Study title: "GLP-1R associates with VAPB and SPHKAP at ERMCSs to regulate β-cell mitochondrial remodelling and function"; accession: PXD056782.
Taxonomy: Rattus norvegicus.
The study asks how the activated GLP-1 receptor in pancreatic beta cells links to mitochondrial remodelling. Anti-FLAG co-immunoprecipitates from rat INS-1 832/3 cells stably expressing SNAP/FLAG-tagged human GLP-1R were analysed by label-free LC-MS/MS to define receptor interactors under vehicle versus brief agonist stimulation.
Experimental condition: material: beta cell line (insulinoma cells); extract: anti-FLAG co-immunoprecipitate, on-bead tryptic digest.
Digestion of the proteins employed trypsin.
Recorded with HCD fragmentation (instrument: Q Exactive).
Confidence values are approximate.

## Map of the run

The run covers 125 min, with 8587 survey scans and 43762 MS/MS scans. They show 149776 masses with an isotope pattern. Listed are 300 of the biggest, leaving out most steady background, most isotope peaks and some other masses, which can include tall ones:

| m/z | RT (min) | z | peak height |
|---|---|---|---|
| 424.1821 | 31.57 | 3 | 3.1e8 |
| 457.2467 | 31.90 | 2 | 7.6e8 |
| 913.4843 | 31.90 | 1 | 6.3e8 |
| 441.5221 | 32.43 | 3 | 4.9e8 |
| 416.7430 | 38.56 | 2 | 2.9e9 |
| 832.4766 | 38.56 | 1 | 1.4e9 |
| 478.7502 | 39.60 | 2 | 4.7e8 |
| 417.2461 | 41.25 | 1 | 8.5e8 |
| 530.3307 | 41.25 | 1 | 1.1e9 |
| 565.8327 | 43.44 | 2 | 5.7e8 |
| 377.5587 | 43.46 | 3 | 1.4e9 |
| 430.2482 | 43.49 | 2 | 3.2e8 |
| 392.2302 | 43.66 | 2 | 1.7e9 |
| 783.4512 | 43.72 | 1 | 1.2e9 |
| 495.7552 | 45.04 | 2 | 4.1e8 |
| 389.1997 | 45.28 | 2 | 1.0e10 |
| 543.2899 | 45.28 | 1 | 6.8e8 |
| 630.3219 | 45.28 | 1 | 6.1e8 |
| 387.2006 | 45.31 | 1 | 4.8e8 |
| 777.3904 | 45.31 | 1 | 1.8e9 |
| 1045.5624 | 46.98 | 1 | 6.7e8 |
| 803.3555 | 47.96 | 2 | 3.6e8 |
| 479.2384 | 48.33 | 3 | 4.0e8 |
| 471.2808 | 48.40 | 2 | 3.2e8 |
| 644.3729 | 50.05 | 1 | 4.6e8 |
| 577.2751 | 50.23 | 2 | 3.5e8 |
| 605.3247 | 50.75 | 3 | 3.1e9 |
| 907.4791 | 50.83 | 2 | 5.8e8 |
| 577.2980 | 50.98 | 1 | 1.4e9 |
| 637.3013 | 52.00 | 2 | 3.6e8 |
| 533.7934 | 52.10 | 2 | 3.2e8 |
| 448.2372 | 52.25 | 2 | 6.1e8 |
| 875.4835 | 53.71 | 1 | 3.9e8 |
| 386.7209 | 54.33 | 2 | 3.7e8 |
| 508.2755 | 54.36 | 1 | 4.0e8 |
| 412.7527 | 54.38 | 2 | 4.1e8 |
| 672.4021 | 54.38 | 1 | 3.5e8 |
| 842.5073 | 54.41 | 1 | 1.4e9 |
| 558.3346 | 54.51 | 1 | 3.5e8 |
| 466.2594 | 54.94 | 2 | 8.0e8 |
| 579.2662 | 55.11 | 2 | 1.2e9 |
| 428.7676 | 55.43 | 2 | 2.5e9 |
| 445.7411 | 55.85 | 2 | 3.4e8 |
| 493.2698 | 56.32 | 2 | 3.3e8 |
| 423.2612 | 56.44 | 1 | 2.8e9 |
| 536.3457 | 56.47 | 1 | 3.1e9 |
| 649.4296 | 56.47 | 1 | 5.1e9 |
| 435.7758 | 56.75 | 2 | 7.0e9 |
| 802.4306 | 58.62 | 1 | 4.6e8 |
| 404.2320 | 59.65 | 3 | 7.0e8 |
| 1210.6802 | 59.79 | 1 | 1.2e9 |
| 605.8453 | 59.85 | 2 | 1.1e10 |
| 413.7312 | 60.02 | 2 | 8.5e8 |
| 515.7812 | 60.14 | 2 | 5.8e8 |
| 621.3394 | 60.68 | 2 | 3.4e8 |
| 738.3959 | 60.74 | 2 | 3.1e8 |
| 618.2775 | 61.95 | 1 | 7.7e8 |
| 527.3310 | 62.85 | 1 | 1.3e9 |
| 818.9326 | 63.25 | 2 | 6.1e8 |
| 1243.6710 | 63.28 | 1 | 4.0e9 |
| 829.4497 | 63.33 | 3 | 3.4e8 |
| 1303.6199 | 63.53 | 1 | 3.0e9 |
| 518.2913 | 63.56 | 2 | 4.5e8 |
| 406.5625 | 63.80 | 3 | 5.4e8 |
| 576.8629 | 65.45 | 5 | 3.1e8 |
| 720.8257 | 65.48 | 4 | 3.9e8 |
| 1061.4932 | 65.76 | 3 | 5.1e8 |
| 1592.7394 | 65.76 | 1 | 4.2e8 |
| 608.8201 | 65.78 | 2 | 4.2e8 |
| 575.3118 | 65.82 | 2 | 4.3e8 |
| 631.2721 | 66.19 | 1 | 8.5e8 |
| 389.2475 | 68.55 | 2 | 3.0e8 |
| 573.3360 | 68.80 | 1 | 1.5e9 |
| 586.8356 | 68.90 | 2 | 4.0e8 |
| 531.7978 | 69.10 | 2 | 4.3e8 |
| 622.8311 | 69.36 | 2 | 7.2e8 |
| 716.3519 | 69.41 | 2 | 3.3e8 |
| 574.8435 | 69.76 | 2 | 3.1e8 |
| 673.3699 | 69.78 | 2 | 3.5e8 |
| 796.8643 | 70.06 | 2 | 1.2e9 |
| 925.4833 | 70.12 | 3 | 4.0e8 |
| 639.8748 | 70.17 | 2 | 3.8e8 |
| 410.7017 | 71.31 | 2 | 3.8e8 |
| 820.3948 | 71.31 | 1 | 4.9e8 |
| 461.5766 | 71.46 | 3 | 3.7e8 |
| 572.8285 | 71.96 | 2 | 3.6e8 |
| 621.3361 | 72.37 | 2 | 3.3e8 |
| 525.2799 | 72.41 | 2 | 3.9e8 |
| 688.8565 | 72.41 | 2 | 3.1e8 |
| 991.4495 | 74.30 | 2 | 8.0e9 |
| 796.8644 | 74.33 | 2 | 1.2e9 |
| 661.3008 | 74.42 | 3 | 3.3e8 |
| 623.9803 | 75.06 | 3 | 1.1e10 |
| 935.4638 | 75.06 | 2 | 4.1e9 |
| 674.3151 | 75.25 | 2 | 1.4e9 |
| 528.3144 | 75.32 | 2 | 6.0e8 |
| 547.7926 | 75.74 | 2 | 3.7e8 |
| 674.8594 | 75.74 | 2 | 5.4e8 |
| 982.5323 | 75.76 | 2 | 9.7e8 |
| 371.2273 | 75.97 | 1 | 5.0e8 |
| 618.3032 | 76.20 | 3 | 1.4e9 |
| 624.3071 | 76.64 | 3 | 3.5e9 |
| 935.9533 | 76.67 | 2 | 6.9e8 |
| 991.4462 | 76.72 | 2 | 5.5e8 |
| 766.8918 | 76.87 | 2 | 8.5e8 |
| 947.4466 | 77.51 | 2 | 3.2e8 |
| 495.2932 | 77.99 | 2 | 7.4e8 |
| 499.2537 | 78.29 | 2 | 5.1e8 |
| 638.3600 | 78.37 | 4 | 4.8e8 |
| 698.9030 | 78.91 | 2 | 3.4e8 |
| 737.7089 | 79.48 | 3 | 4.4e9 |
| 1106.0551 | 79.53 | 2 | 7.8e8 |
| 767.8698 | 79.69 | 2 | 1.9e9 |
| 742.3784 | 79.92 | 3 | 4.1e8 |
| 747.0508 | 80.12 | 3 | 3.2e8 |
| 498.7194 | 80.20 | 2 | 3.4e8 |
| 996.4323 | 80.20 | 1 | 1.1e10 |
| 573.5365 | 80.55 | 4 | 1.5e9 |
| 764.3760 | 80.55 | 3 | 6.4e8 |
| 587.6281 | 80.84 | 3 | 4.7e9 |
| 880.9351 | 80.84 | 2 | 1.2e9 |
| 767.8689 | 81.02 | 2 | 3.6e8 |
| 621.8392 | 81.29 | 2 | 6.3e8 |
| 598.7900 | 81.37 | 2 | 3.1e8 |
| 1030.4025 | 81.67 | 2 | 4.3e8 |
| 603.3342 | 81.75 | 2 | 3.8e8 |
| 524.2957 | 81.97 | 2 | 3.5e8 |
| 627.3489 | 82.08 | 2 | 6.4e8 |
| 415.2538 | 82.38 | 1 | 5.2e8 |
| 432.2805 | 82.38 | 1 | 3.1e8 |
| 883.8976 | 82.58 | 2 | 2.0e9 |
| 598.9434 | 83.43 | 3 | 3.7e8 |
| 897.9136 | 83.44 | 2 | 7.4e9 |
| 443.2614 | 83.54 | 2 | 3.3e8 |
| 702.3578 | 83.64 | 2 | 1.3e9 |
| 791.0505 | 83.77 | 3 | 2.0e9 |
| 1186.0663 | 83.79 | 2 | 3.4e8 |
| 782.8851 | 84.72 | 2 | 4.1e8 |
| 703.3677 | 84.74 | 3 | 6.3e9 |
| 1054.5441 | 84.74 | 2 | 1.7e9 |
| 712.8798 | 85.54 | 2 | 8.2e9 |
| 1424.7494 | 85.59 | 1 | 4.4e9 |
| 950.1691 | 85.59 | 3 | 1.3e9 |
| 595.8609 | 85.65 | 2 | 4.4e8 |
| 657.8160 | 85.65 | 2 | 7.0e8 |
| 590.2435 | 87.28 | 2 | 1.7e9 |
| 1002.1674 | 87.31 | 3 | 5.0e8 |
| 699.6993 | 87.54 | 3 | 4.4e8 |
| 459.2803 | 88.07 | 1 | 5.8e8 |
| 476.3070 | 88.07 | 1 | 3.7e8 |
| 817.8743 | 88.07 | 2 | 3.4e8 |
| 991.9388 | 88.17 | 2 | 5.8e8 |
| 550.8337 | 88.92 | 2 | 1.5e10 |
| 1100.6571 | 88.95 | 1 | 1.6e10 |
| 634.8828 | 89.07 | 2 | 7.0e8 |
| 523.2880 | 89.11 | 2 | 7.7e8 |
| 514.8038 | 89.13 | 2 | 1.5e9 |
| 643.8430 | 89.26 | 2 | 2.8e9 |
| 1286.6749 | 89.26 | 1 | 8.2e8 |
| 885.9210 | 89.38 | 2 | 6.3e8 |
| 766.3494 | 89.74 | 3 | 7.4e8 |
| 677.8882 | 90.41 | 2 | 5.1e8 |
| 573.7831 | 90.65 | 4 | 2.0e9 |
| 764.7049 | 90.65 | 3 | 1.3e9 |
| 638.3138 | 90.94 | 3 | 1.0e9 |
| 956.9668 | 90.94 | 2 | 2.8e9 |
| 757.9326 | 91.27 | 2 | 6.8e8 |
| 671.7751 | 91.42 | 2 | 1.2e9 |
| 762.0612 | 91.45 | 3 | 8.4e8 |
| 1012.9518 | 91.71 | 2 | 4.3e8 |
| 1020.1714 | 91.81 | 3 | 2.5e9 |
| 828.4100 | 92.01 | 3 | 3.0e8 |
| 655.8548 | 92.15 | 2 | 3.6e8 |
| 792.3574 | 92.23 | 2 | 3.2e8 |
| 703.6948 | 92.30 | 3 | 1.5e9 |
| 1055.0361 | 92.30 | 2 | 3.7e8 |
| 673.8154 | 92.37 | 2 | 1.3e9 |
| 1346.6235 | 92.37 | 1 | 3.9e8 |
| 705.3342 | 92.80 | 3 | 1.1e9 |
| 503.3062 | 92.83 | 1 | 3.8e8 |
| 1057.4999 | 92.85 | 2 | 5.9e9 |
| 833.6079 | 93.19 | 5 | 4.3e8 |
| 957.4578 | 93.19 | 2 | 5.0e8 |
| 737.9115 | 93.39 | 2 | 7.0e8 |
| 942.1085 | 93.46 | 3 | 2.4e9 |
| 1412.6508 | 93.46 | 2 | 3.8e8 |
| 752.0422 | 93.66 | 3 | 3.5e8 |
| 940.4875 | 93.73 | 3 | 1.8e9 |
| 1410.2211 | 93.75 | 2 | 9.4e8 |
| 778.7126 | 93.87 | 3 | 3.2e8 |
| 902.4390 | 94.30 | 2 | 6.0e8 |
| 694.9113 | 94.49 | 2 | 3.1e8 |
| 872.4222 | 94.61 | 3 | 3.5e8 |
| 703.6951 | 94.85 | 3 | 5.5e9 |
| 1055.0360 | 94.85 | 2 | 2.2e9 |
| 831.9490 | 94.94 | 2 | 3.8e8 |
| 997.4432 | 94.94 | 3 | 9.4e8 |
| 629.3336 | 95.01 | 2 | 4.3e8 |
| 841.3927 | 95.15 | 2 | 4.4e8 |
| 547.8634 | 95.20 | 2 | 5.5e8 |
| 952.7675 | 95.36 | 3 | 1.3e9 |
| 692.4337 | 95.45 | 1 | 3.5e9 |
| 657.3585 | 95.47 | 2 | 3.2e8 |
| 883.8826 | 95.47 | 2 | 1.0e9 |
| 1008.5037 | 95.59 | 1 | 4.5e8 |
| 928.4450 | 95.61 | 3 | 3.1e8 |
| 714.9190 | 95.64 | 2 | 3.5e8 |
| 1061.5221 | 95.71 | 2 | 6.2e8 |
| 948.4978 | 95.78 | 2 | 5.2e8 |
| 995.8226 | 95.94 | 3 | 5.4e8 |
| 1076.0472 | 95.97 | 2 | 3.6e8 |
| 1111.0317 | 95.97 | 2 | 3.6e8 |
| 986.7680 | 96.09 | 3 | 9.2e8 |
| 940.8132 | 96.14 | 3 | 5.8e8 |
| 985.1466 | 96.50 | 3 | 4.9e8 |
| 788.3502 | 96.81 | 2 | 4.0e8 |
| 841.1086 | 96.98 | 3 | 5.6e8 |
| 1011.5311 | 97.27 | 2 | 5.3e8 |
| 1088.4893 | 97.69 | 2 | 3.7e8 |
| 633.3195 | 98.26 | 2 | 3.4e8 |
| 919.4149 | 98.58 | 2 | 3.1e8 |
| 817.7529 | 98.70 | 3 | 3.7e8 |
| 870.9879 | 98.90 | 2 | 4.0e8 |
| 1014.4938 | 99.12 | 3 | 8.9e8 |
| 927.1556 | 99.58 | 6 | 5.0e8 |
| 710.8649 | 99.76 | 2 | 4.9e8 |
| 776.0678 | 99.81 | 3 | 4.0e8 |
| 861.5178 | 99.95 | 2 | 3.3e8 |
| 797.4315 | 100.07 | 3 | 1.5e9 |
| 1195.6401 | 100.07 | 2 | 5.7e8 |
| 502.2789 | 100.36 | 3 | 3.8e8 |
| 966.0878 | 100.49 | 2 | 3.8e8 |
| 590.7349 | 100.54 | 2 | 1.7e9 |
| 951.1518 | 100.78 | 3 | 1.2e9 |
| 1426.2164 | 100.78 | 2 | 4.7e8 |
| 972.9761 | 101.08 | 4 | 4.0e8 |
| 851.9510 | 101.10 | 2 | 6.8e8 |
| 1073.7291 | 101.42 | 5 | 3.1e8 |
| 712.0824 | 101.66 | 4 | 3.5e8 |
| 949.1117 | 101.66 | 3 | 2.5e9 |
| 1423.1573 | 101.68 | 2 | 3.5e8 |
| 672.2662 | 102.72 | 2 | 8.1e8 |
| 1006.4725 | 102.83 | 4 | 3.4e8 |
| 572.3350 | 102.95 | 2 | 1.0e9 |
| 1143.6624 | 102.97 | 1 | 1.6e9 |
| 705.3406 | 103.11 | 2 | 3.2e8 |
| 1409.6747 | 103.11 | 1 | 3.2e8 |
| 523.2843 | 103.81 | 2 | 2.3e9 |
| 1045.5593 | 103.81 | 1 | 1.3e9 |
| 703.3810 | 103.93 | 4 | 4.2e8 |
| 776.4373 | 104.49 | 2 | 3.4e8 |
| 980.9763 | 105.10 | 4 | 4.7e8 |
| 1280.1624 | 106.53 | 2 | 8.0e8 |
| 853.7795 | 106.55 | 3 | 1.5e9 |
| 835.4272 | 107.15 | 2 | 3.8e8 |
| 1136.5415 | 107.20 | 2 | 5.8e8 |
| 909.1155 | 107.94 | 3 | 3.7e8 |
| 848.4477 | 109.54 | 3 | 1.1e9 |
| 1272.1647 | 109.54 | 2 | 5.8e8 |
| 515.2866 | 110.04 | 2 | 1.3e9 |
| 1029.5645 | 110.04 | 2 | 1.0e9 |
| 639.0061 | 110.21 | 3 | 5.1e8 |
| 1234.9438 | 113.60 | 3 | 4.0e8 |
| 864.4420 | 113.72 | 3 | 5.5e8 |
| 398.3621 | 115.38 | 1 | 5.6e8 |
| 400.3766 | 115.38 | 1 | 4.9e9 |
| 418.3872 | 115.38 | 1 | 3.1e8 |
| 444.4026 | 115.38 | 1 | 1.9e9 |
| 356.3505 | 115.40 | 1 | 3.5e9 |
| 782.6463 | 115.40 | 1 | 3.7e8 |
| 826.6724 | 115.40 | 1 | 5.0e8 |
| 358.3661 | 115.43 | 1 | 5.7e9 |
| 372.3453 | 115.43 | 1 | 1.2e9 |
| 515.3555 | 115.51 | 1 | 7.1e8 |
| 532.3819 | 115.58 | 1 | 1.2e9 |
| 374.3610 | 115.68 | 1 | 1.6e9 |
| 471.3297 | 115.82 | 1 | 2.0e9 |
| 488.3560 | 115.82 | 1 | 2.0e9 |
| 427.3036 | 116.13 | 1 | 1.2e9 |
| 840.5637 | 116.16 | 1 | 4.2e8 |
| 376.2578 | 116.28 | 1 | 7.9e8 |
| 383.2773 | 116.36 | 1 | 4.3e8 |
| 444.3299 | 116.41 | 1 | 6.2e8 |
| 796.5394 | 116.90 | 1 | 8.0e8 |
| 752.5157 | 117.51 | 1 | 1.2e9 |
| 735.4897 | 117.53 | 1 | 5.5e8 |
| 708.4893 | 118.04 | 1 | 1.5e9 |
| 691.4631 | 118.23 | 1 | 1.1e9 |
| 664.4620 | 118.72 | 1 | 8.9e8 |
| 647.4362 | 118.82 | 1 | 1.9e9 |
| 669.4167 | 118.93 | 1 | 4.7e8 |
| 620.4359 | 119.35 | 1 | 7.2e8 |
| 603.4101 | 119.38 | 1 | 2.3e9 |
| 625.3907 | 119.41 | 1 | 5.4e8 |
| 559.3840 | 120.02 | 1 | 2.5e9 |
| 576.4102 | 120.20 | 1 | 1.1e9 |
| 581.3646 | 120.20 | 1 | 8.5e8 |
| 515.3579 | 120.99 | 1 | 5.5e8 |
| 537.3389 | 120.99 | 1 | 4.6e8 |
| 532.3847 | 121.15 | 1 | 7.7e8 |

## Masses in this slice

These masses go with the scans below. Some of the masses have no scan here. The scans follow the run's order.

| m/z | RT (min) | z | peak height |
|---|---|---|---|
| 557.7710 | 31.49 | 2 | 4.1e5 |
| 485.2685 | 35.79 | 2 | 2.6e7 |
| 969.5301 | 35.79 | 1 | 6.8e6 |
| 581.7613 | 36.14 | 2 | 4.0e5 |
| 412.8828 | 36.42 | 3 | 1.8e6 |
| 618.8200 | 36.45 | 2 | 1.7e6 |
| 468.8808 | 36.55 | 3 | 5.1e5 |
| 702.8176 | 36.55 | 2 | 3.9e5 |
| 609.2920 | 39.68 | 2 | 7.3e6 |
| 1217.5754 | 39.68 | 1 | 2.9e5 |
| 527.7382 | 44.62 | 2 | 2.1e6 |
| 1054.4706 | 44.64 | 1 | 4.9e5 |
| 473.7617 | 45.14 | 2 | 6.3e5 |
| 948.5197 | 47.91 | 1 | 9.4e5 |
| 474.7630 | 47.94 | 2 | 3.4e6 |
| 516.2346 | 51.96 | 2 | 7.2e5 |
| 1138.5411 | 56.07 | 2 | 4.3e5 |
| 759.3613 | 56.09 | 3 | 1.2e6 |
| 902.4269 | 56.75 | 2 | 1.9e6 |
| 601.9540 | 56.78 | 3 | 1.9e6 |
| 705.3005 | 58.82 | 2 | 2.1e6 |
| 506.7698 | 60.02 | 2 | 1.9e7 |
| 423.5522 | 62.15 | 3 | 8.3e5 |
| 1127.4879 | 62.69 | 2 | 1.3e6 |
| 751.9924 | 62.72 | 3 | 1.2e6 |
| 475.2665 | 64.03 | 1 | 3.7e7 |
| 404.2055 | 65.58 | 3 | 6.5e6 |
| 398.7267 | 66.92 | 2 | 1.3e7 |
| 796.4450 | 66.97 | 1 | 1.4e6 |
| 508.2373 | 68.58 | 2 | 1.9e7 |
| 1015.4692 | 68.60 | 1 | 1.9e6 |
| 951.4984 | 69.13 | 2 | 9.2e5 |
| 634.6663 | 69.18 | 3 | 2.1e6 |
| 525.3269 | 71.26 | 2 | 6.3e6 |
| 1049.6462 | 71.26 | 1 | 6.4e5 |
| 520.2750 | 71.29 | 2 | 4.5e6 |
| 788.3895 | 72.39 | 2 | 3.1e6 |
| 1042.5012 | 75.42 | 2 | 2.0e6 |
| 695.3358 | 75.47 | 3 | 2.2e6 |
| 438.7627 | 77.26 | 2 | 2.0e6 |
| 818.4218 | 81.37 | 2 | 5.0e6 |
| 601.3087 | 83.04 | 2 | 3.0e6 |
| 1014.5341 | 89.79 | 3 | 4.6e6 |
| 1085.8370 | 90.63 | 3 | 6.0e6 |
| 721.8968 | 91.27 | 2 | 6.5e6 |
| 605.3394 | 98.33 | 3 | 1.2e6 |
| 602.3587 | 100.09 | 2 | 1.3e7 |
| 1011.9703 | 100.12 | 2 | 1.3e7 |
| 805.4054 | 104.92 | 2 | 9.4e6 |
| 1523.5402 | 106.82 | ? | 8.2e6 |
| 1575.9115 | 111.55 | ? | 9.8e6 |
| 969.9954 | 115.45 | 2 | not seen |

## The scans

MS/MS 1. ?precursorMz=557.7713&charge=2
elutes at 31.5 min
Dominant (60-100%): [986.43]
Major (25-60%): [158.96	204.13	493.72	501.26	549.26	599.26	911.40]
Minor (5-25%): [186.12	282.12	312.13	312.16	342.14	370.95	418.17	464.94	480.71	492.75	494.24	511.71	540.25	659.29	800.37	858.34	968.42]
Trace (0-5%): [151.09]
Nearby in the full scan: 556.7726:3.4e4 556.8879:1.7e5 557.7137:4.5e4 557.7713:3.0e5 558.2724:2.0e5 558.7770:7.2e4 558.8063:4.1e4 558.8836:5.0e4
Best hit: KGESSVSVDGK + a sodium ion in place of a proton (+21.982 Da) (site open)
How sure: 0.90
Peak identities: 186.12 [b2]; 204.13 [y2]; 493.72 [y10^2+]; 800.37 [y8]; 911.40 [b9]; 968.42 [b10]; 986.43 [y10]

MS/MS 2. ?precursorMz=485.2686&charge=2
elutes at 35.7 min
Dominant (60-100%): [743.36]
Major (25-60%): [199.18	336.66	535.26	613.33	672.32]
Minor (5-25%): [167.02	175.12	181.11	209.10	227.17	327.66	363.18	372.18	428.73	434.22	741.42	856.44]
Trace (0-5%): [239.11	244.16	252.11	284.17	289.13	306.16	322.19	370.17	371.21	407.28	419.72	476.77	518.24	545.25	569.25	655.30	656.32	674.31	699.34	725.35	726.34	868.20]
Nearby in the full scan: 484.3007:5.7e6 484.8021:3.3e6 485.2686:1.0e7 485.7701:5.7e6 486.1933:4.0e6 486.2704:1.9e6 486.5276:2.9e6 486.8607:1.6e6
Best hit: IIAHTQMR
How sure: 0.99
Peak identities: 175.12 [y1]; 181.11 [int(AH-CO)]; 199.18 [a2]; 209.10 [int(AH)]; 227.17 [b2]; 239.11 [int(HT)]; 289.13 [y2-NH3]; 306.16 [y2]; 322.19 [int(IAH)]; 327.66 [y5-H2O^2+]; 336.66 [y5^2+]; 363.18 [y6-H2O^2+]; 372.18 [y6^2+]; 419.72 [y7-H2O^2+]; 428.73 [y7^2+]; 434.22 [y3]; 518.24 [y4-NH3]; 535.26 [y4]; 655.30 [y5-NH3]; 672.32 [y5]; 725.35 [y6-H2O]; 726.34 [y6-NH3]; 743.36 [y6]; 856.44 [y7]

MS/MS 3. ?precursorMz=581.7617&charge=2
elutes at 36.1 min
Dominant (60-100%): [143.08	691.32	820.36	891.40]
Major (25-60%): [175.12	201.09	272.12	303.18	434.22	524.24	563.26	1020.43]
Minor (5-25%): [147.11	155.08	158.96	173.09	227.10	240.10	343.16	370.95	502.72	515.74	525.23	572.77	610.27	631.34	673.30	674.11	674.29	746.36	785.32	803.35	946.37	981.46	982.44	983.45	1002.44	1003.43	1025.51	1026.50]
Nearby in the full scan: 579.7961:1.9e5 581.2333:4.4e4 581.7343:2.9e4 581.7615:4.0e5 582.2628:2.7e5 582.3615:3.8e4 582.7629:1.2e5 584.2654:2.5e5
Best hit: AAEAEQEMQR
How sure: 0.99
Peak identities: 143.08 [b2]; 173.09 [int(AE-CO)]; 175.12 [y1]; 201.09 [int(AE)]; 272.12 [b3]; 303.18 [y2]; 343.16 [b4]; 434.22 [y3]; 563.26 [y4]; 673.30 [y5-H2O]; 674.29 [y5-NH3]; 691.32 [y5]; 820.36 [y6]; 891.40 [y7]; 1002.44 [y8-H2O]; 1003.43 [y8-NH3]; 1020.43 [y8]

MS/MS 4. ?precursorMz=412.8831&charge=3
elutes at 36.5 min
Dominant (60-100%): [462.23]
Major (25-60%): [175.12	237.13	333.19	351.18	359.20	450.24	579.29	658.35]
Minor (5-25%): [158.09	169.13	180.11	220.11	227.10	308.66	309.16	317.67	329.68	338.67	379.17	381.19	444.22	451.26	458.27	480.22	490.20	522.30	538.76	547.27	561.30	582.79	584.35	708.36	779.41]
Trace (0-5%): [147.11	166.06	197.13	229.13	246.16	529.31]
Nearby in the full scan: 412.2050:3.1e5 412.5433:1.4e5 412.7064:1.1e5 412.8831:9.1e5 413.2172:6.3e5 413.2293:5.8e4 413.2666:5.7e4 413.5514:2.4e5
Best hit: VHNVEPVESAR
How sure: 0.99
Peak identities: 158.09 [y1-NH3]; 169.13 [int(PV-CO)]; 175.12 [y1]; 197.13 [int(PV)]; 227.10 [int(EP)]; 229.13 [y2-NH3]; 237.13 [b2]; 246.16 [y2]; 329.68 [y6^2+]; 333.19 [y3]; 338.67 [b6^2+]; 351.18 [b3]; 444.22 [y4-H2O]; 450.24 [b4]; 462.23 [y4]; 480.22 [int(HNVE)]; 561.30 [y5]; 579.29 [b5]; 658.35 [y6]

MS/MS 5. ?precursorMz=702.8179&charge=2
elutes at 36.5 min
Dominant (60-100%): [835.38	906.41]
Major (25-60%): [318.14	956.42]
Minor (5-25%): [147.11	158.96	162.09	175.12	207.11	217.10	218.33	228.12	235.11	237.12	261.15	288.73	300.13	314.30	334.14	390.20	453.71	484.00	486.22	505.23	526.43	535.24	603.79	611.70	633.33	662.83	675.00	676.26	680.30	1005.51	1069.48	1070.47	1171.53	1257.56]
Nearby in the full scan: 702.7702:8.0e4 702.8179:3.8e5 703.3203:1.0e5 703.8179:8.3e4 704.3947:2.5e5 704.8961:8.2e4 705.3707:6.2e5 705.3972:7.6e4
Best hit: FSTYASDKDENK
How sure: 0.99
Peak identities: 147.11 [y1]; 207.11 [a2]; 217.10 [b2-H2O]; 235.11 [b2]; 261.15 [y2]; 318.14 [b3-H2O]; 390.20 [y3]; 453.71 [y8^2+]; 505.23 [y4]; 535.24 [y9^2+]; 633.33 [y5]; 835.38 [y7]; 906.41 [y8]; 1069.48 [y9]; 1257.56 [y11]

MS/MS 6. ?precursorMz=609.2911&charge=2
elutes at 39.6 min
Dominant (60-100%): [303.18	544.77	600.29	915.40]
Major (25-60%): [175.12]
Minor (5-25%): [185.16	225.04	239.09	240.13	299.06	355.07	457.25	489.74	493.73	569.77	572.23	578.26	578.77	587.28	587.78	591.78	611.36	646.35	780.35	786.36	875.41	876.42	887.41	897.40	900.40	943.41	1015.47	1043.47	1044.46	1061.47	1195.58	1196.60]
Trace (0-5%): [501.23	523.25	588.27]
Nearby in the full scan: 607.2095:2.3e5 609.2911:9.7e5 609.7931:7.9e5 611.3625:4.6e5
Best hit: EKYEITEQR with a sodium ion in place of a proton (+21.982 Da) (unlocalised)
How sure: 0.85
Peak identities: 175.12 [y1]; 303.18 [y2]; 572.23 [b4]; 600.29 [precursor-H2O^2+]; 646.35 [y5]; 786.36 [b6]; 887.41 [a7]; 897.40 [b7-H2O]; 915.40 [b7]; 1015.47 [a8]; 1043.47 [b8]

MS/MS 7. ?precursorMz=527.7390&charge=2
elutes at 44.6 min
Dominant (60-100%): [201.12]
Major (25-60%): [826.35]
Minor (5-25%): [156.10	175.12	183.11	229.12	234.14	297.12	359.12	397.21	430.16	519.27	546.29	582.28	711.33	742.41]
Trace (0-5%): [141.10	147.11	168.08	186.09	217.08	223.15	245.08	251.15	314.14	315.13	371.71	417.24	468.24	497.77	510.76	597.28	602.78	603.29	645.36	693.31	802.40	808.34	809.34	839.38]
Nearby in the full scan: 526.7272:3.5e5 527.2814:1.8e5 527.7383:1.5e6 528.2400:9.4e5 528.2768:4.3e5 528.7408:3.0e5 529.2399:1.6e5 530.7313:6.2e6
Best hit: DIDENAYSK
How sure: 0.99
Peak identities: 147.11 [y1]; 186.09 [int(NA)]; 201.12 [a2]; 217.08 [int(DE-CO)]; 229.12 [b2]; 234.14 [y2]; 245.08 [int(DE)]; 297.12 [int(ENA-H2O)]; 315.13 [int(ENA)]; 359.12 [int(DEN)]; 397.21 [y3]; 430.16 [int(DENA)]; 468.24 [y4]; 582.28 [y5]; 693.31 [y6-H2O]; 711.33 [y6]; 808.34 [y7-H2O]; 826.35 [y7]

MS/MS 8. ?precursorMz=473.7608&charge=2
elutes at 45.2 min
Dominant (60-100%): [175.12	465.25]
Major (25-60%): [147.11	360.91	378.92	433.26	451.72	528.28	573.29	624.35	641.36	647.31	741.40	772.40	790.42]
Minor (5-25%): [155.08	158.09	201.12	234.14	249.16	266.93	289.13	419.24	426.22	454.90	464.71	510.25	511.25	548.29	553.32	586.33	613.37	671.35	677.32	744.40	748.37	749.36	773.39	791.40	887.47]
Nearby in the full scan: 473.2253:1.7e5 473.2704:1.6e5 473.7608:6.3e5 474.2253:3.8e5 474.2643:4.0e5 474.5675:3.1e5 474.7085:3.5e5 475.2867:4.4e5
Best hit: RLEEIMR
How sure: 0.99
Peak identities: 158.09 [y1-NH3]; 175.12 [y1]; 289.13 [y2-NH3]; 419.24 [y3]; 465.25 [precursor-NH3^2+]; 511.25 [b4-NH3]; 528.28 [b4]; 548.29 [y4]; 613.37 [a5]; 624.35 [b5-NH3]; 641.36 [b5]; 677.32 [y5]; 744.40 [a6]; 772.40 [b6]; 773.39 [y6-NH3]; 790.42 [y6]

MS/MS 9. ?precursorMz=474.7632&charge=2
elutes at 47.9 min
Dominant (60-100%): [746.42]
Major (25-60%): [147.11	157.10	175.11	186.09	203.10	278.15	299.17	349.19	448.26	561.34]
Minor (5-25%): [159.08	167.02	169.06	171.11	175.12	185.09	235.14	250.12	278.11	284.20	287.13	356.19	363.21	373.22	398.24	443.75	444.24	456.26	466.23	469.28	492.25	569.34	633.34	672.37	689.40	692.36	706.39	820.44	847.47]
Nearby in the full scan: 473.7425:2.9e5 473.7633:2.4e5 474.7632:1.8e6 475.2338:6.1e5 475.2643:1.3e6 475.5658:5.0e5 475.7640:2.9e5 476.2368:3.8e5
Best hit: TTGQIVAMK
How sure: 0.99
Peak identities: 147.11 [y1]; 159.08 [int(TG)]; 171.11 [int(VA)]; 175.11 [a2]; 185.09 [b2-H2O]; 186.09 [int(GQ)]; 203.10 [b2]; 278.15 [y2]; 284.20 [int(IVA)]; 287.13 [int(TGQ)]; 299.17 [int(GQI)]; 349.19 [y3]; 398.24 [int(GQIV)]; 448.26 [y4]; 561.34 [y5]; 672.37 [y6-NH3]; 689.40 [y6]; 746.42 [y7]; 847.47 [y8]

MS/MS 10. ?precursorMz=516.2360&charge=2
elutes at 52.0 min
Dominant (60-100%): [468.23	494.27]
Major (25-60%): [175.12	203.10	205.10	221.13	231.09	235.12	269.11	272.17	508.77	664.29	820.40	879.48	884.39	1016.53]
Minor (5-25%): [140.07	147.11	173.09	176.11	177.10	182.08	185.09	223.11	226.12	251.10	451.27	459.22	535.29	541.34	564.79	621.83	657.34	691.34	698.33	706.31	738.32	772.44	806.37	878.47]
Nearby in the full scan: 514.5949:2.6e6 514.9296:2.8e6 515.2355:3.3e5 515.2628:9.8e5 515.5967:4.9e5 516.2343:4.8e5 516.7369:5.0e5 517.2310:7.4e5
Best hit: FGEGM[+15.9949]PHLQ
How sure: 0.98
Peak identities: 177.10 [a2]; 205.10 [b2]; 494.27 [y4]; 698.33 [y6]; 820.40 [y8-CH4SO]; 884.39 [y8]

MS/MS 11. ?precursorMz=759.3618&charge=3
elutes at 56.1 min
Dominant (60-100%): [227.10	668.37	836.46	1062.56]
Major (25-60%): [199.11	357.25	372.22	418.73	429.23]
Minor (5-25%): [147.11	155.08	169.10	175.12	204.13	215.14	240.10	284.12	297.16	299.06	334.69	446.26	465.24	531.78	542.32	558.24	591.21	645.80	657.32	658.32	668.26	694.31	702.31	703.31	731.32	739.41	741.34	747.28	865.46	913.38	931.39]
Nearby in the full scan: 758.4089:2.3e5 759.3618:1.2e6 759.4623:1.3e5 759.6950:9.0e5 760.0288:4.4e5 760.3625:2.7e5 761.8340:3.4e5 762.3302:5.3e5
Best hit: EQSGSEELAGPEPEPAPAQPQK
How sure: 0.90
Peak identities: 147.11 [y1]; 155.08 [int(GP)]; 169.10 [int(PA)]; 199.11 [int(PE-CO)]; 227.10 [int(PE)]; 240.10 [b2-H2O]; 284.12 [int(GPE)]; 297.16 [int(PAQ)]; 334.69 [y6^2+]; 372.22 [y3]; 418.73 [y8^2+]; 465.24 [int(PAPAQ)]; 531.78 [y10^2+]; 668.37 [y6]; 739.41 [y7]; 747.28 [b7]; 836.46 [y8]; 913.38 [b9-H2O]; 931.39 [b9]; 1062.56 [y10]

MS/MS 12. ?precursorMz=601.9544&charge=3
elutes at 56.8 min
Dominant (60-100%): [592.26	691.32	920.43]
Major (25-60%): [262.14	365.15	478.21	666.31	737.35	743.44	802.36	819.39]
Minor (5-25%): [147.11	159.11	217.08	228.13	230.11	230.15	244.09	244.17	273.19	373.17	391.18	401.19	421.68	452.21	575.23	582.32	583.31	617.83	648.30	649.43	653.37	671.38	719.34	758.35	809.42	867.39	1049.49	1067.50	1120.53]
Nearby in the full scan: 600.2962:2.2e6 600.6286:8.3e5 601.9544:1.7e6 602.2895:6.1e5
Best hit: KTC[+31.9898]TTVAFTQVNSEDK
How sure: 0.90
Peak identities: 147.11 [y1]; 217.08 [int(SE)]; 228.13 [int(QV)]; 230.11 [int(TQ)]; 230.15 [b2]; 262.14 [y2]; 365.15 [b3]; 373.17 [y3-H2O]; 391.18 [y3]; 401.19 [y7-H2O^2+]; 452.21 [y8-NH3^2+]; 478.21 [y4]; 575.23 [y5-NH3]; 592.26 [y5]; 648.30 [b6-H2O]; 666.31 [b6]; 691.32 [y6]; 719.34 [b7-H2O]; 737.35 [b7]; 802.36 [y7-NH3]; 819.39 [y7]; 867.39 [b8-NH3]; 920.43 [y8]; 1049.49 [y9-H2O]; 1067.50 [y9]; 1120.53 [y10-H2O]

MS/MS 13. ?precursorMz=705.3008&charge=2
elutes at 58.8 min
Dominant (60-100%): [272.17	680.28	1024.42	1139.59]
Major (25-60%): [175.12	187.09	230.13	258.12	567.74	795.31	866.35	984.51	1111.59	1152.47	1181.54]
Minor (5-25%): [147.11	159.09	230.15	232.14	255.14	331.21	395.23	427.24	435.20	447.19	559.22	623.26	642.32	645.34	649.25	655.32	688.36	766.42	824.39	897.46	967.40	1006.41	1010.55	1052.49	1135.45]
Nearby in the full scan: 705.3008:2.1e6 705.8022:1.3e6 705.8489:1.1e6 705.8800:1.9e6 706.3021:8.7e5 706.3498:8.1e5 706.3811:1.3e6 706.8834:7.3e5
Best hit: AWQGTADGGMMER
How sure: 0.99
Peak identities: 159.09 [immonium W]; 175.12 [y1]; 230.13 [a2]; 258.12 [b2]; 435.20 [y3]; 567.74 [y11-H2O^2+]; 623.26 [y5]; 680.28 [y6]; 795.31 [y7]; 866.35 [y8]; 967.40 [y9]; 1006.41 [y10-H2O]; 1024.42 [y10]; 1135.45 [y11-NH3]; 1152.47 [y11]
Probable co-eluting peptide: VNGRPLEMIEPR/2 at m/z 705.88, with 272.17 [y2]; 427.24 [b4]; 645.34 [y5]; 766.42 [b7]; 897.46 [b8]; 984.51 [y8]; 1139.59 [b10]

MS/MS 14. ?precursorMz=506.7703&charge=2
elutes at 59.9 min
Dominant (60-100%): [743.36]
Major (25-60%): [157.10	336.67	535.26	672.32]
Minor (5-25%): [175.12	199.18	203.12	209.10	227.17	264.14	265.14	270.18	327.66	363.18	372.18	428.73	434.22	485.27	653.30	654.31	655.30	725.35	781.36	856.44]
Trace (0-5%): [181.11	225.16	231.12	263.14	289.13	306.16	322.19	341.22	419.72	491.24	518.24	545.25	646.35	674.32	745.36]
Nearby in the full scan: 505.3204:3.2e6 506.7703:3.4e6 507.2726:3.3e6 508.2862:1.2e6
Against scan 2, the neutral mass is about 43.00 Da heavier. Recurring here: that scan's y3, y4, y5, y5^2+, y6, y6^2+, y7 and y7^2+. Moved by the same mass: that scan's b2 to 270.18.
Best hit: [+43.0058]-IIAHTQMR
How sure: 0.90
Peak identities: 157.10 [b1]; 175.12 [y1]; 181.11 [int(AH-CO)]; 209.10 [int(AH)]; 270.18 [b2]; 289.13 [y2-NH3]; 306.16 [y2]; 322.19 [int(IAH)]; 327.66 [y5-H2O^2+]; 336.67 [y5^2+]; 341.22 [b3]; 363.18 [y6-H2O^2+]; 372.18 [y6^2+]; 428.73 [y7^2+]; 434.22 [y3]; 518.24 [y4-NH3]; 535.26 [y4]; 654.31 [y5-H2O]; 672.32 [y5]; 725.35 [y6-H2O]; 743.36 [y6]; 856.44 [y7]

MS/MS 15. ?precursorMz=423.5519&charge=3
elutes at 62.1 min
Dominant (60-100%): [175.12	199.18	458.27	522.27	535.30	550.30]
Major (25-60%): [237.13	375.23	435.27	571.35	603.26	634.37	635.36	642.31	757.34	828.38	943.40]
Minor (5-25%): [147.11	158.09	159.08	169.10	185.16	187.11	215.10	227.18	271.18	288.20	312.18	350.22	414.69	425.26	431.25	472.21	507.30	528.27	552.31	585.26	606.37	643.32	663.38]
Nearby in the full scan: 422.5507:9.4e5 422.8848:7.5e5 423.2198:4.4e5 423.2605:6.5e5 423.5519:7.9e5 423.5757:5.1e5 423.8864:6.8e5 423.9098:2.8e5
Best hit: LLVDADNCLHR
How sure: 0.99
Peak identities: 158.09 [y1-NH3]; 175.12 [y1]; 199.18 [a2]; 227.18 [b2]; 312.18 [y2]; 414.69 [y7^2+]; 425.26 [y3]; 472.21 [y8^2+]; 528.27 [y4]; 642.31 [y5]; 757.34 [y6]; 828.38 [y7]; 943.40 [y8]
Probable co-eluting peptide: VHIGQVIM[+15.9949]SIR/3 at m/z 423.58, with 237.13 [b2]; 288.20 [y2]; 350.22 [b3]; 375.23 [y3]; 522.27 [y4]; 535.30 [b5]; 634.37 [b6]

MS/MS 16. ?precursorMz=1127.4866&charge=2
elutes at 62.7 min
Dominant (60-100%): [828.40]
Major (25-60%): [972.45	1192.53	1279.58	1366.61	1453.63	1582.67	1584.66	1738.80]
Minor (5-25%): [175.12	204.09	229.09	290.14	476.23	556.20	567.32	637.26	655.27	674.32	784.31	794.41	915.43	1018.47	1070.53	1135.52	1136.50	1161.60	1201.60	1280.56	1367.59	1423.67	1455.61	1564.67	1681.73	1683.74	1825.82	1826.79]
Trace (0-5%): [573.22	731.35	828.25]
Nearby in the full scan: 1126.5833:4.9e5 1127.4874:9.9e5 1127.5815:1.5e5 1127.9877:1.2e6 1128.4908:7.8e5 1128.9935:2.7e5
Best hit: AENNSGVESSSGYGSPGPTWDR
How sure: 0.99
Peak identities: 175.12 [y1]; 229.09 [int(NN)]; 290.14 [y2]; 476.23 [y3]; 556.20 [b6-NH3]; 573.22 [b6]; 655.27 [b7-NH3]; 674.32 [y5]; 731.35 [y6]; 784.31 [b8-NH3]; 828.40 [y7]; 915.43 [y8]; 972.45 [y9]; 1135.52 [y10]; 1192.53 [y11]; 1279.58 [y12]; 1366.61 [y13]; 1453.63 [y14]; 1564.67 [y15-H2O]; 1582.67 [y15]; 1681.73 [y16]

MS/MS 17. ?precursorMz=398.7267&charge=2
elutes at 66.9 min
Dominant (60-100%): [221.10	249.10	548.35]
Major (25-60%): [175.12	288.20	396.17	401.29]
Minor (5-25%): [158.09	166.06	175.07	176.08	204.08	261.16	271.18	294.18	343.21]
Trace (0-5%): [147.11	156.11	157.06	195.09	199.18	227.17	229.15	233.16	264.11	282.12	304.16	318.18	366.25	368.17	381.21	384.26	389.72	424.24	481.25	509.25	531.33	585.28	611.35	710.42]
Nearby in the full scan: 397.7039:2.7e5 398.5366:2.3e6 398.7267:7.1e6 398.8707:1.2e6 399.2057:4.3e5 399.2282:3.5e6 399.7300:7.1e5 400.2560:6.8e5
Best hit: HGSNILR
How sure: 0.98
Peak identities: 158.09 [y1-NH3]; 175.12 [y1]; 195.09 [b2]; 264.11 [b3-H2O]; 271.18 [y2-NH3]; 282.12 [b3]; 288.20 [y2]; 384.26 [y3-NH3]; 389.72 [precursor-H2O^2+]; 396.17 [b4]; 401.29 [y3]; 481.25 [a5]; 509.25 [b5]

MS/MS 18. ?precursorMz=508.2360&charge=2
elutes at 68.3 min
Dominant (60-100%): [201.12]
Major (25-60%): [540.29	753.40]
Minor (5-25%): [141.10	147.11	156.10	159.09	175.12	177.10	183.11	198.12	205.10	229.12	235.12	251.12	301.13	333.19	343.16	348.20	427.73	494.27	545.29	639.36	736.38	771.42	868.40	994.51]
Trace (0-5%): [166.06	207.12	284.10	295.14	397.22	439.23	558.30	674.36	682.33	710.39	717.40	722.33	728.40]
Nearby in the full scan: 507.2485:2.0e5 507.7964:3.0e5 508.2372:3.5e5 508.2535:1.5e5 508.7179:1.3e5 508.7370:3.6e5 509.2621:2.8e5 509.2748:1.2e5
Against scan 10, the neutral mass is about 16.00 Da lighter. Shared peaks include scan 10's b2 and y4. Shifted by that mass: that scan's y6 to 682.33, y8 to 868.40.
Best hit: FGEGMPHLQ
How sure: 0.90
Peak identities: 177.10 [a2]; 205.10 [b2]; 397.22 [y3]; 494.27 [y4]; 682.33 [y6]; 868.40 [y8]

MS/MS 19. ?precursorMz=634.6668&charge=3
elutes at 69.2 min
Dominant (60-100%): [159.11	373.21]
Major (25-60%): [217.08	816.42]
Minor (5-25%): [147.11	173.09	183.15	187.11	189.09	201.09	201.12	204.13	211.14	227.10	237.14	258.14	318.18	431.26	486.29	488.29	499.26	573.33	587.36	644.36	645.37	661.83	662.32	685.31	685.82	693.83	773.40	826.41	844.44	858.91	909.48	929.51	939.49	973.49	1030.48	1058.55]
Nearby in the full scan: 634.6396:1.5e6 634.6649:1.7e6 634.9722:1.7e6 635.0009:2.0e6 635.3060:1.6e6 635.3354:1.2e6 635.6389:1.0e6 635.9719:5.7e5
Best hit: KPYVVNDLEAEASLPEK
How sure: 0.99
Peak identities: 147.11 [y1]; 173.09 [int(EA-CO)]; 183.15 [int(LP-CO)]; 187.11 [y3^2+]; 201.09 [int(EA)]; 201.12 [int(SL)]; 211.14 [int(LP)]; 227.10 [int(PE)]; 258.14 [y2-H2O]; 373.21 [y3]; 486.29 [y4]; 488.29 [b4]; 573.33 [y5]; 587.36 [b5]; 644.36 [y6]; 773.40 [y7]; 816.42 [b7]; 844.44 [y8]; 929.51 [b8]; 973.49 [y9]; 1058.55 [b9]

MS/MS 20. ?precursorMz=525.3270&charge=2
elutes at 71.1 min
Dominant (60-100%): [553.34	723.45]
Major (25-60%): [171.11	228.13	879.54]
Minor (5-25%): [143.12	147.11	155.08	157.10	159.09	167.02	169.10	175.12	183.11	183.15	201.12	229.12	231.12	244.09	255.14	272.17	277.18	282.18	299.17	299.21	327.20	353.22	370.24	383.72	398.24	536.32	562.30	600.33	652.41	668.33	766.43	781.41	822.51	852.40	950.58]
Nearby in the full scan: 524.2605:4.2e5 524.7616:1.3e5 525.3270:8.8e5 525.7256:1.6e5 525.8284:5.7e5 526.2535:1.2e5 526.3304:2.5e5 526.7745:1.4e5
Best hit: VAGVAVPALPR
How sure: 0.99
Peak identities: 143.12 [a2]; 157.10 [int(GV)]; 169.10 [int(PA)]; 171.11 [b2]; 175.12 [y1]; 228.13 [b3]; 255.14 [y2-NH3]; 272.17 [y2]; 277.18 [y5^2+]; 282.18 [int(PAL)]; 299.17 [int(AGVA)]; 299.21 [a4]; 327.20 [b4]; 370.24 [a5]; 398.24 [b5]; 536.32 [y5-NH3]; 553.34 [y5]; 652.41 [y6]; 723.45 [y7]; 879.54 [y9]; 950.58 [y10]

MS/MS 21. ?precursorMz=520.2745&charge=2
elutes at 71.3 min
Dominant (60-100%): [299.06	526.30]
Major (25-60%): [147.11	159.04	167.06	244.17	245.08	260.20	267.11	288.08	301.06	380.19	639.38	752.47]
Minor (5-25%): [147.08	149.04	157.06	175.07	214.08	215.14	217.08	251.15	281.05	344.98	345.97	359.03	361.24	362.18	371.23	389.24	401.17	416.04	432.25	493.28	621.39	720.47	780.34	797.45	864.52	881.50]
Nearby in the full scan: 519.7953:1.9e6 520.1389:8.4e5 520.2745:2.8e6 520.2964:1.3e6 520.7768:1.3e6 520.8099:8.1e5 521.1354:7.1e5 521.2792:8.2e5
Best hit: [+43.0058]-DELIHELK
How sure: 0.85
Peak identities: 147.11 [y1]; 159.04 [b1]; 260.20 [y2]; 288.08 [b2]; 362.18 [int(IHE-H2O)]; 371.23 [y3-H2O]; 380.19 [int(IHE)]; 389.24 [y3]; 401.17 [b3]; 432.25 [y7-H2O^2+]; 493.28 [int(ELIH)]; 526.30 [y4]; 639.38 [y5]; 752.47 [y6]; 780.34 [b6]; 881.50 [y7]

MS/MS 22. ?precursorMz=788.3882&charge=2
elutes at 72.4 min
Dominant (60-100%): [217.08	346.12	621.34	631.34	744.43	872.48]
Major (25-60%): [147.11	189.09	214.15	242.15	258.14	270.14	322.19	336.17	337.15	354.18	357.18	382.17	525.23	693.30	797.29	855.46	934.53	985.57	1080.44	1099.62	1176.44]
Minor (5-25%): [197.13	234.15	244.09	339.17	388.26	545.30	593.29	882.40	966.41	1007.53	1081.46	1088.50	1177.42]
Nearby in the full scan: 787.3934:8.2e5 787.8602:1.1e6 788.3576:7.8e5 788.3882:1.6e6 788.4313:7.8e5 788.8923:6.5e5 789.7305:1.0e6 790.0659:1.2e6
Best hit: SEEMNLQINELQK
How sure: 0.99
Peak identities: 147.11 [y1]; 189.09 [a2]; 214.15 [int(LQ-CO)]; 217.08 [b2]; 242.15 [int(LQ)]; 244.09 [int(NE)]; 258.14 [y2-NH3]; 339.17 [int(INE-H2O)]; 346.12 [b3]; 357.18 [int(INE)]; 388.26 [y3]; 631.34 [y5]; 744.43 [y6]; 855.46 [y7-NH3]; 872.48 [y7]; 985.57 [y8]; 1099.62 [y9]

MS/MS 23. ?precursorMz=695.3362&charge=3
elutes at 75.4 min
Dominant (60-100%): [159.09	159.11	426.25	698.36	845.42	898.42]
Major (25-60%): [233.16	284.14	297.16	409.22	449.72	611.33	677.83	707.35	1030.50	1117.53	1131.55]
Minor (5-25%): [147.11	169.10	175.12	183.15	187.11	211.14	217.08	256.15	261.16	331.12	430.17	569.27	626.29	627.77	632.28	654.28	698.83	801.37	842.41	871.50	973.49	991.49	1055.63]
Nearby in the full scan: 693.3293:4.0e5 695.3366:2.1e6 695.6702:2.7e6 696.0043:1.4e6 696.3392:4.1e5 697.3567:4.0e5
Best hit: GAWNELPAQSGQFSGQPGPR
How sure: 0.90
Peak identities: 159.09 [immonium W]; 169.10 [int(PA)]; 175.12 [y1]; 183.15 [int(LP-CO)]; 211.14 [int(LP)]; 297.16 [int(PAQ)]; 409.22 [y4-NH3]; 426.25 [y4]; 430.17 [int(WNE)]; 569.27 [int(PAQSGQ)]; 611.33 [y6]; 654.28 [b6-NH3]; 698.36 [y7]; 698.83 [y14-NH3^2+]; 707.35 [y14^2+]; 845.42 [y8]; 973.49 [y9]; 1030.50 [y10]; 1117.53 [y11]

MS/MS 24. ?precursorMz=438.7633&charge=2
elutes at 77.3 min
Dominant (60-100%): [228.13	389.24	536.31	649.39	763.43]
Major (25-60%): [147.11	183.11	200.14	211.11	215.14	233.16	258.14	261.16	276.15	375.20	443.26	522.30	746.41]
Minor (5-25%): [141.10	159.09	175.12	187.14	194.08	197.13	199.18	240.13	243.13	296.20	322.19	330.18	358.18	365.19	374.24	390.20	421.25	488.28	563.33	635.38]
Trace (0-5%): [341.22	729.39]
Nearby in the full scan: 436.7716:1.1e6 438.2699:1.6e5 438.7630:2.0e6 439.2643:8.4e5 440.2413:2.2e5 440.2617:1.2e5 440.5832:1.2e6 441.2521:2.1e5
Best hit: LNLFLEK
How sure: 0.99
Peak identities: 147.11 [y1]; 200.14 [a2]; 211.11 [b2-NH3]; 215.14 [int(LE-CO)]; 228.13 [b2]; 233.16 [int(LF-CO)]; 243.13 [int(LE)]; 258.14 [y2-H2O]; 261.16 [int(LF)]; 276.15 [y2]; 341.22 [b3]; 374.24 [int(LFL)]; 375.20 [int(NLF)]; 389.24 [y3]; 390.20 [int(FLE)]; 488.28 [b4]; 536.31 [y4]; 649.39 [y5]; 746.41 [y6-NH3]; 763.43 [y6]

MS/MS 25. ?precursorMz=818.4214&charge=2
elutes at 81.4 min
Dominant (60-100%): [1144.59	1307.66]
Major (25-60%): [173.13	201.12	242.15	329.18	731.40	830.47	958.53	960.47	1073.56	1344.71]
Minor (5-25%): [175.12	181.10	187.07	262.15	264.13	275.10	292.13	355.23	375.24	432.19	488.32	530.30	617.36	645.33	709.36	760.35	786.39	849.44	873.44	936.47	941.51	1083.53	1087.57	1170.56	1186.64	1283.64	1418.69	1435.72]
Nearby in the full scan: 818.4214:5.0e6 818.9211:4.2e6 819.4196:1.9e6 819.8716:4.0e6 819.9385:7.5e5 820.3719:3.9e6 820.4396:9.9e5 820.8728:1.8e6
Best hit: SLQYGEQVNEILSR
How sure: 0.99
Peak identities: 173.13 [a2]; 175.12 [y1]; 187.07 [int(GE)]; 201.12 [b2]; 242.15 [int(LQ)]; 262.15 [y2]; 264.13 [int(QY-CO)]; 292.13 [int(QY)]; 329.18 [b3]; 375.24 [y3]; 488.32 [y4]; 617.36 [y5]; 645.33 [y11-H2O^2+]; 709.36 [y12-H2O^2+]; 731.40 [y6]; 830.47 [y7]; 941.51 [y8-NH3]; 958.53 [y8]; 1087.57 [y9]; 1144.59 [y10]; 1307.66 [y11]; 1418.69 [y12-NH3]; 1435.72 [y12]

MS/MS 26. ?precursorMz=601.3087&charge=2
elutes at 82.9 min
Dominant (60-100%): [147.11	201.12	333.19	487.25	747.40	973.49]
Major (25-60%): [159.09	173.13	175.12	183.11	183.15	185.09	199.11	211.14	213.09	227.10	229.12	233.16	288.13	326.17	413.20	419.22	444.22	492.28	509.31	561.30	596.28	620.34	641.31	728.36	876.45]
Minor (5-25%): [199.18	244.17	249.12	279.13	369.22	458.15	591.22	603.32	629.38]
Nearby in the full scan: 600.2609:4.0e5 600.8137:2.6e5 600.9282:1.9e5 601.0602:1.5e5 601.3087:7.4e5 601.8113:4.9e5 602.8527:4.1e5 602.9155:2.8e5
Best hit: IDPESVVEWK
How sure: 0.99
Peak identities: 147.11 [y1]; 159.09 [immonium W]; 185.09 [int(DP-CO)]; 199.11 [int(PE-CO)]; 201.12 [a2]; 213.09 [int(DP)]; 227.10 [int(PE)]; 229.12 [b2]; 326.17 [b3]; 333.19 [y2]; 413.20 [int(PESV)]; 444.22 [y3-H2O]; 487.25 [y8^2+]; 561.30 [y4]; 641.31 [b6]; 747.40 [y6]; 876.45 [y7]; 973.49 [y8]

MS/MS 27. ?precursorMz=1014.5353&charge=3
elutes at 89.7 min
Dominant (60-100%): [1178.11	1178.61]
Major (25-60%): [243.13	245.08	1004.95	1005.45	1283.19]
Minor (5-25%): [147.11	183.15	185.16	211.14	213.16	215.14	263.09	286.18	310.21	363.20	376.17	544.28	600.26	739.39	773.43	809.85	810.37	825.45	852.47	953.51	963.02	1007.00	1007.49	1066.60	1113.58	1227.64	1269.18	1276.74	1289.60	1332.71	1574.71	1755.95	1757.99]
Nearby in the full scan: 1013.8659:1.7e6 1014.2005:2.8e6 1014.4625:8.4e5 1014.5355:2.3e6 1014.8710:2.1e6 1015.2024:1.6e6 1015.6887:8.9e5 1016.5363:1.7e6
Best hit: TALMTVRPPVPLPASSHPASTNEPIVLED at M+2
How sure: 0.90
Peak identities: 245.08 [y2-H2O]; 263.09 [y2]; 286.18 [b3]; 310.21 [int(VPL)]; 376.17 [y3]; 600.26 [int(PASTNE)]; 773.43 [b7]; 852.47 [b8-H2O]; 953.51 [b19-H2O^2+]; 1066.60 [b10]; 1113.58 [b22^2+]; 1178.11 [b23^2+]; 1178.61 [b23^2+ 13C]; 1276.74 [b12]; 1283.19 [b25^2+]; 1332.71 [b26^2+]; 1755.95 [b17]

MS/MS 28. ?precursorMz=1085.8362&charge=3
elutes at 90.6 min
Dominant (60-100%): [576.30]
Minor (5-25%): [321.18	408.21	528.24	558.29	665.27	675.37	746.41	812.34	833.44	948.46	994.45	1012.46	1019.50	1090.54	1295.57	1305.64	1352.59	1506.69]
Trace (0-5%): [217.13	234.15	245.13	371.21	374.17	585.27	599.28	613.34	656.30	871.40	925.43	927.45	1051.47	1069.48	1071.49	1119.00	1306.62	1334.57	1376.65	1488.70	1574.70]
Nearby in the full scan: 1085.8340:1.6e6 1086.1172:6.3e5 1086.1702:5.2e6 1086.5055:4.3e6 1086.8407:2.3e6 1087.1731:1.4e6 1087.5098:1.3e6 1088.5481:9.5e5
Best hit: FPTSTYDLSGPEGPGPFEASQAADSAVPASSSK
How sure: 0.99
Peak identities: 217.13 [a2]; 234.15 [y2]; 245.13 [b2]; 321.18 [y3]; 374.17 [int(PFE)]; 408.21 [y4]; 528.24 [int(PGPFE)]; 558.29 [y6-H2O]; 576.30 [y6]; 599.28 [int(PGPFEA)]; 665.27 [int(PTSTYD)]; 675.37 [y7]; 746.41 [y8]; 812.34 [b7]; 833.44 [y9]; 925.43 [b8]; 948.46 [y10]; 994.45 [b9-H2O]; 1012.46 [b9]; 1019.50 [y11]; 1051.47 [b10-H2O]; 1069.48 [b10]; 1090.54 [y12]; 1295.57 [b12]; 1305.64 [y14]; 1352.59 [b13]; 1376.65 [y15]; 1488.70 [y16-NH3]; 1506.69 [b15]

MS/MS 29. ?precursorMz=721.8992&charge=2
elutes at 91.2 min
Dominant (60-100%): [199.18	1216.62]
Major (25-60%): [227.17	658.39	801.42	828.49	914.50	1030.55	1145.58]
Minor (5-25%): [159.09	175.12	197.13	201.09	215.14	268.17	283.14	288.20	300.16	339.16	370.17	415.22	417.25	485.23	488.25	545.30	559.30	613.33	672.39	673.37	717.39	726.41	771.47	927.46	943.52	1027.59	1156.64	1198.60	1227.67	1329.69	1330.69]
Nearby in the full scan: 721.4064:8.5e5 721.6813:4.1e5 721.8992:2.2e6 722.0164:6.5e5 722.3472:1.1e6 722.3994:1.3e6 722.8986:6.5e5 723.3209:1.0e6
Best hit: ILADSDGLLQELR
How sure: 0.99
Peak identities: 175.12 [y1]; 199.18 [a2]; 227.17 [b2]; 288.20 [y2]; 300.16 [int(LAD)]; 417.25 [y3]; 545.30 [y4]; 658.39 [y5]; 771.47 [y6]; 828.49 [y7]; 943.52 [y8]; 1030.55 [y9]; 1145.58 [y10]; 1198.60 [y11-H2O]; 1216.62 [y11]; 1329.69 [y12]; 1330.69 [y12 13C]

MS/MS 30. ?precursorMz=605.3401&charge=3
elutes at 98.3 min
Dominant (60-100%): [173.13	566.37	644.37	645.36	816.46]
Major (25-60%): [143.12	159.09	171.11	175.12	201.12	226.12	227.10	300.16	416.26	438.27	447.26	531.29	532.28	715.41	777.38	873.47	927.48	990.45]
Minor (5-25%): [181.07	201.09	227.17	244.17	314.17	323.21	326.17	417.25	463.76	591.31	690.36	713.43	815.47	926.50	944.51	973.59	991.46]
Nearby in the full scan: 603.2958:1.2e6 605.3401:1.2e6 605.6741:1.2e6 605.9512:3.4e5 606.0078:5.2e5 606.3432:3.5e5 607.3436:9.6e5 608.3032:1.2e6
Best hit: VAELLSSGLQTAIDQIR
How sure: 0.99
Peak identities: 143.12 [a2]; 171.11 [b2]; 173.13 [int(LS-CO)]; 175.12 [y1]; 201.09 [int(AE)]; 201.12 [int(LS)]; 227.17 [int(LL)]; 300.16 [b3]; 314.17 [int(AEL)]; 416.26 [y3]; 463.76 [y8-H2O^2+]; 531.29 [y4]; 644.37 [y5]; 715.41 [y6]; 816.46 [y7]; 926.50 [y8-H2O]; 927.48 [y8-NH3]; 944.51 [y8]

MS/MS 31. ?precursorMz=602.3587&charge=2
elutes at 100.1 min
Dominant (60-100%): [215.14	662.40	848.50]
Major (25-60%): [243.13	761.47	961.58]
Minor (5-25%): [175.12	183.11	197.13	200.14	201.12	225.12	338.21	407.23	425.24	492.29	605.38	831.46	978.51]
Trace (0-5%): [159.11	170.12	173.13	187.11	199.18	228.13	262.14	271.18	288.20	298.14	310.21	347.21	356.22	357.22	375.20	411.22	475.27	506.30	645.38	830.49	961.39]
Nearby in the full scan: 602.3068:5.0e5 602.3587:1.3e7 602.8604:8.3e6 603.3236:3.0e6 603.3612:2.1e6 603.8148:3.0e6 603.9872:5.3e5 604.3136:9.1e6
Best hit: ELLSVGLGFLR
How sure: 0.99
Peak identities: 159.11 [int(SV-CO)]; 173.13 [int(LS-CO)]; 175.12 [y1]; 183.11 [int(LS-H2O)]; 187.11 [int(SV)]; 201.12 [int(LS)]; 215.14 [a2]; 225.12 [b2-H2O]; 228.13 [int(GLG)]; 243.13 [b2]; 271.18 [y2-NH3]; 288.20 [y2]; 338.21 [b3-H2O]; 356.22 [b3]; 375.20 [int(GLGF)]; 425.24 [b4-H2O]; 475.27 [y4-NH3]; 492.29 [y4]; 605.38 [y5]; 645.38 [y6-NH3]; 662.40 [y6]; 761.47 [y7]; 830.49 [y8-H2O]; 848.50 [y8]; 961.58 [y9]

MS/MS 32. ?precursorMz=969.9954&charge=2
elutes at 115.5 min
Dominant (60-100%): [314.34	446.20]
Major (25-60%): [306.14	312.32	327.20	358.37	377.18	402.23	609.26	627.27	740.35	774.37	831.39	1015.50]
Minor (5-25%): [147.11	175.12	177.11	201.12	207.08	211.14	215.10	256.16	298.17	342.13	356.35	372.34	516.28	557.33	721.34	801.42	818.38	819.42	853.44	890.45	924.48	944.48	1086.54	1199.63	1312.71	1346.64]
Best hit: [+43.0058]-YVASYLLAALGGNSNPSAK
How sure: 0.90
Peak identities: 147.11 [y1]; 201.12 [y2-NH3]; 207.08 [b1]; 256.16 [int(LAA)]; 306.14 [b2]; 377.18 [b3]; 402.23 [y4]; 446.20 [b4-H2O]; 516.28 [y5]; 609.26 [b5-H2O]; 627.27 [b5]; 740.35 [b6]; 774.37 [y8]; 831.39 [y9]; 853.44 [b7]; 924.48 [b8]; 944.48 [y10]; 1015.50 [y11]; 1086.54 [y12]; 1199.63 [y13]; 1312.71 [y14]

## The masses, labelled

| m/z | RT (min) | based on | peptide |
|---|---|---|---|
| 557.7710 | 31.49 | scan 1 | KGESSVSVDGK with a sodium ion in place of a proton (+21.982 Da) (unlocalised) |
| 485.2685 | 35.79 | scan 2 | IIAHTQMR |
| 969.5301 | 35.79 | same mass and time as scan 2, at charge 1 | IIAHTQMR |
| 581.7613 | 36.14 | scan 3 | AAEAEQEMQR |
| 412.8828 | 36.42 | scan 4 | VHNVEPVESAR |
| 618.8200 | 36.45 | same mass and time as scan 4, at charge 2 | VHNVEPVESAR |
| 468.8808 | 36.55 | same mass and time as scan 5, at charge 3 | FSTYASDKDENK |
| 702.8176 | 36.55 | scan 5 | FSTYASDKDENK |
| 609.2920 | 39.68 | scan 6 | EKYEITEQR with a sodium ion in place of a proton (+21.982 Da); the site is not settled |
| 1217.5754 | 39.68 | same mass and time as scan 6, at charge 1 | EKYEITEQR + a sodium ion in place of a proton (+21.982 Da) (site open) |
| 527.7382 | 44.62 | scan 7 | DIDENAYSK |
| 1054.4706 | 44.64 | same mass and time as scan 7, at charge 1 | DIDENAYSK |
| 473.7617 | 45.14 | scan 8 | RLEEIMR |
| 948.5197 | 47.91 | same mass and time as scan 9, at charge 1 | TTGQIVAMK |
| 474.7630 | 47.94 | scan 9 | TTGQIVAMK |
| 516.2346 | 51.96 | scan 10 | FGEGM[+15.9949]PHLQ |
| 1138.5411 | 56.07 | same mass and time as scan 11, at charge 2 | EQSGSEELAGPEPEPAPAQPQK |
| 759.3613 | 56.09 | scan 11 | EQSGSEELAGPEPEPAPAQPQK |
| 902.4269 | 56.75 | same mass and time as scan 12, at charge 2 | KTC[+31.9898]TTVAFTQVNSEDK |
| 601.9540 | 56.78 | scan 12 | KTC[+31.9898]TTVAFTQVNSEDK |
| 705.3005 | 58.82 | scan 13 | AWQGTADGGMMER |
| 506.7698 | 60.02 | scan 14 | [+43.0058]-IIAHTQMR |
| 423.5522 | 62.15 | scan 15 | LLVDADNCLHR |
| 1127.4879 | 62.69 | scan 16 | AENNSGVESSSGYGSPGPTWDR |
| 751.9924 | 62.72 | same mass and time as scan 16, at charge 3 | AENNSGVESSSGYGSPGPTWDR |
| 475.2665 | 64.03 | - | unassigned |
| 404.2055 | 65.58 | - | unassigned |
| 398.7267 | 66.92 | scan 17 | HGSNILR |
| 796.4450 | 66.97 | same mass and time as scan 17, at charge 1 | HGSNILR |
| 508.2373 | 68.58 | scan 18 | FGEGMPHLQ |
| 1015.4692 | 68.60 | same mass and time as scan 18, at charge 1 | FGEGMPHLQ |
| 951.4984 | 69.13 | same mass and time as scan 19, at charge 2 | KPYVVNDLEAEASLPEK |
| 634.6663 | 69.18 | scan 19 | KPYVVNDLEAEASLPEK |
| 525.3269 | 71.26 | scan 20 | VAGVAVPALPR |
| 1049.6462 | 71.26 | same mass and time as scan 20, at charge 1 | VAGVAVPALPR |
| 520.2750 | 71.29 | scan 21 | [+43.0058]-DELIHELK |
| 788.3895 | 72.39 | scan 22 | SEEMNLQINELQK |
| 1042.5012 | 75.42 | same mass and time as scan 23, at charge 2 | GAWNELPAQSGQFSGQPGPR |
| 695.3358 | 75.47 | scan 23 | GAWNELPAQSGQFSGQPGPR |
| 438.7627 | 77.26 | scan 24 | LNLFLEK |
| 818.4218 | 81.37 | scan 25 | SLQYGEQVNEILSR |
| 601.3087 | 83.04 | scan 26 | IDPESVVEWK |
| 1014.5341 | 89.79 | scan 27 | TALMTVRPPVPLPASSHPASTNEPIVLED at M+2 |
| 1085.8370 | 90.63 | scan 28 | FPTSTYDLSGPEGPGPFEASQAADSAVPASSSK |
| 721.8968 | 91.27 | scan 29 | ILADSDGLLQELR |
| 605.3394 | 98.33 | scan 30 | VAELLSSGLQTAIDQIR |
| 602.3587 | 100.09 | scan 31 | ELLSVGLGFLR |
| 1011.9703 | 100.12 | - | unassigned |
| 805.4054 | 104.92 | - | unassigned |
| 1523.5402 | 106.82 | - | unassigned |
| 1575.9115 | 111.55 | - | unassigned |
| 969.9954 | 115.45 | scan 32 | [+43.0058]-YVASYLLAALGGNSNPSAK |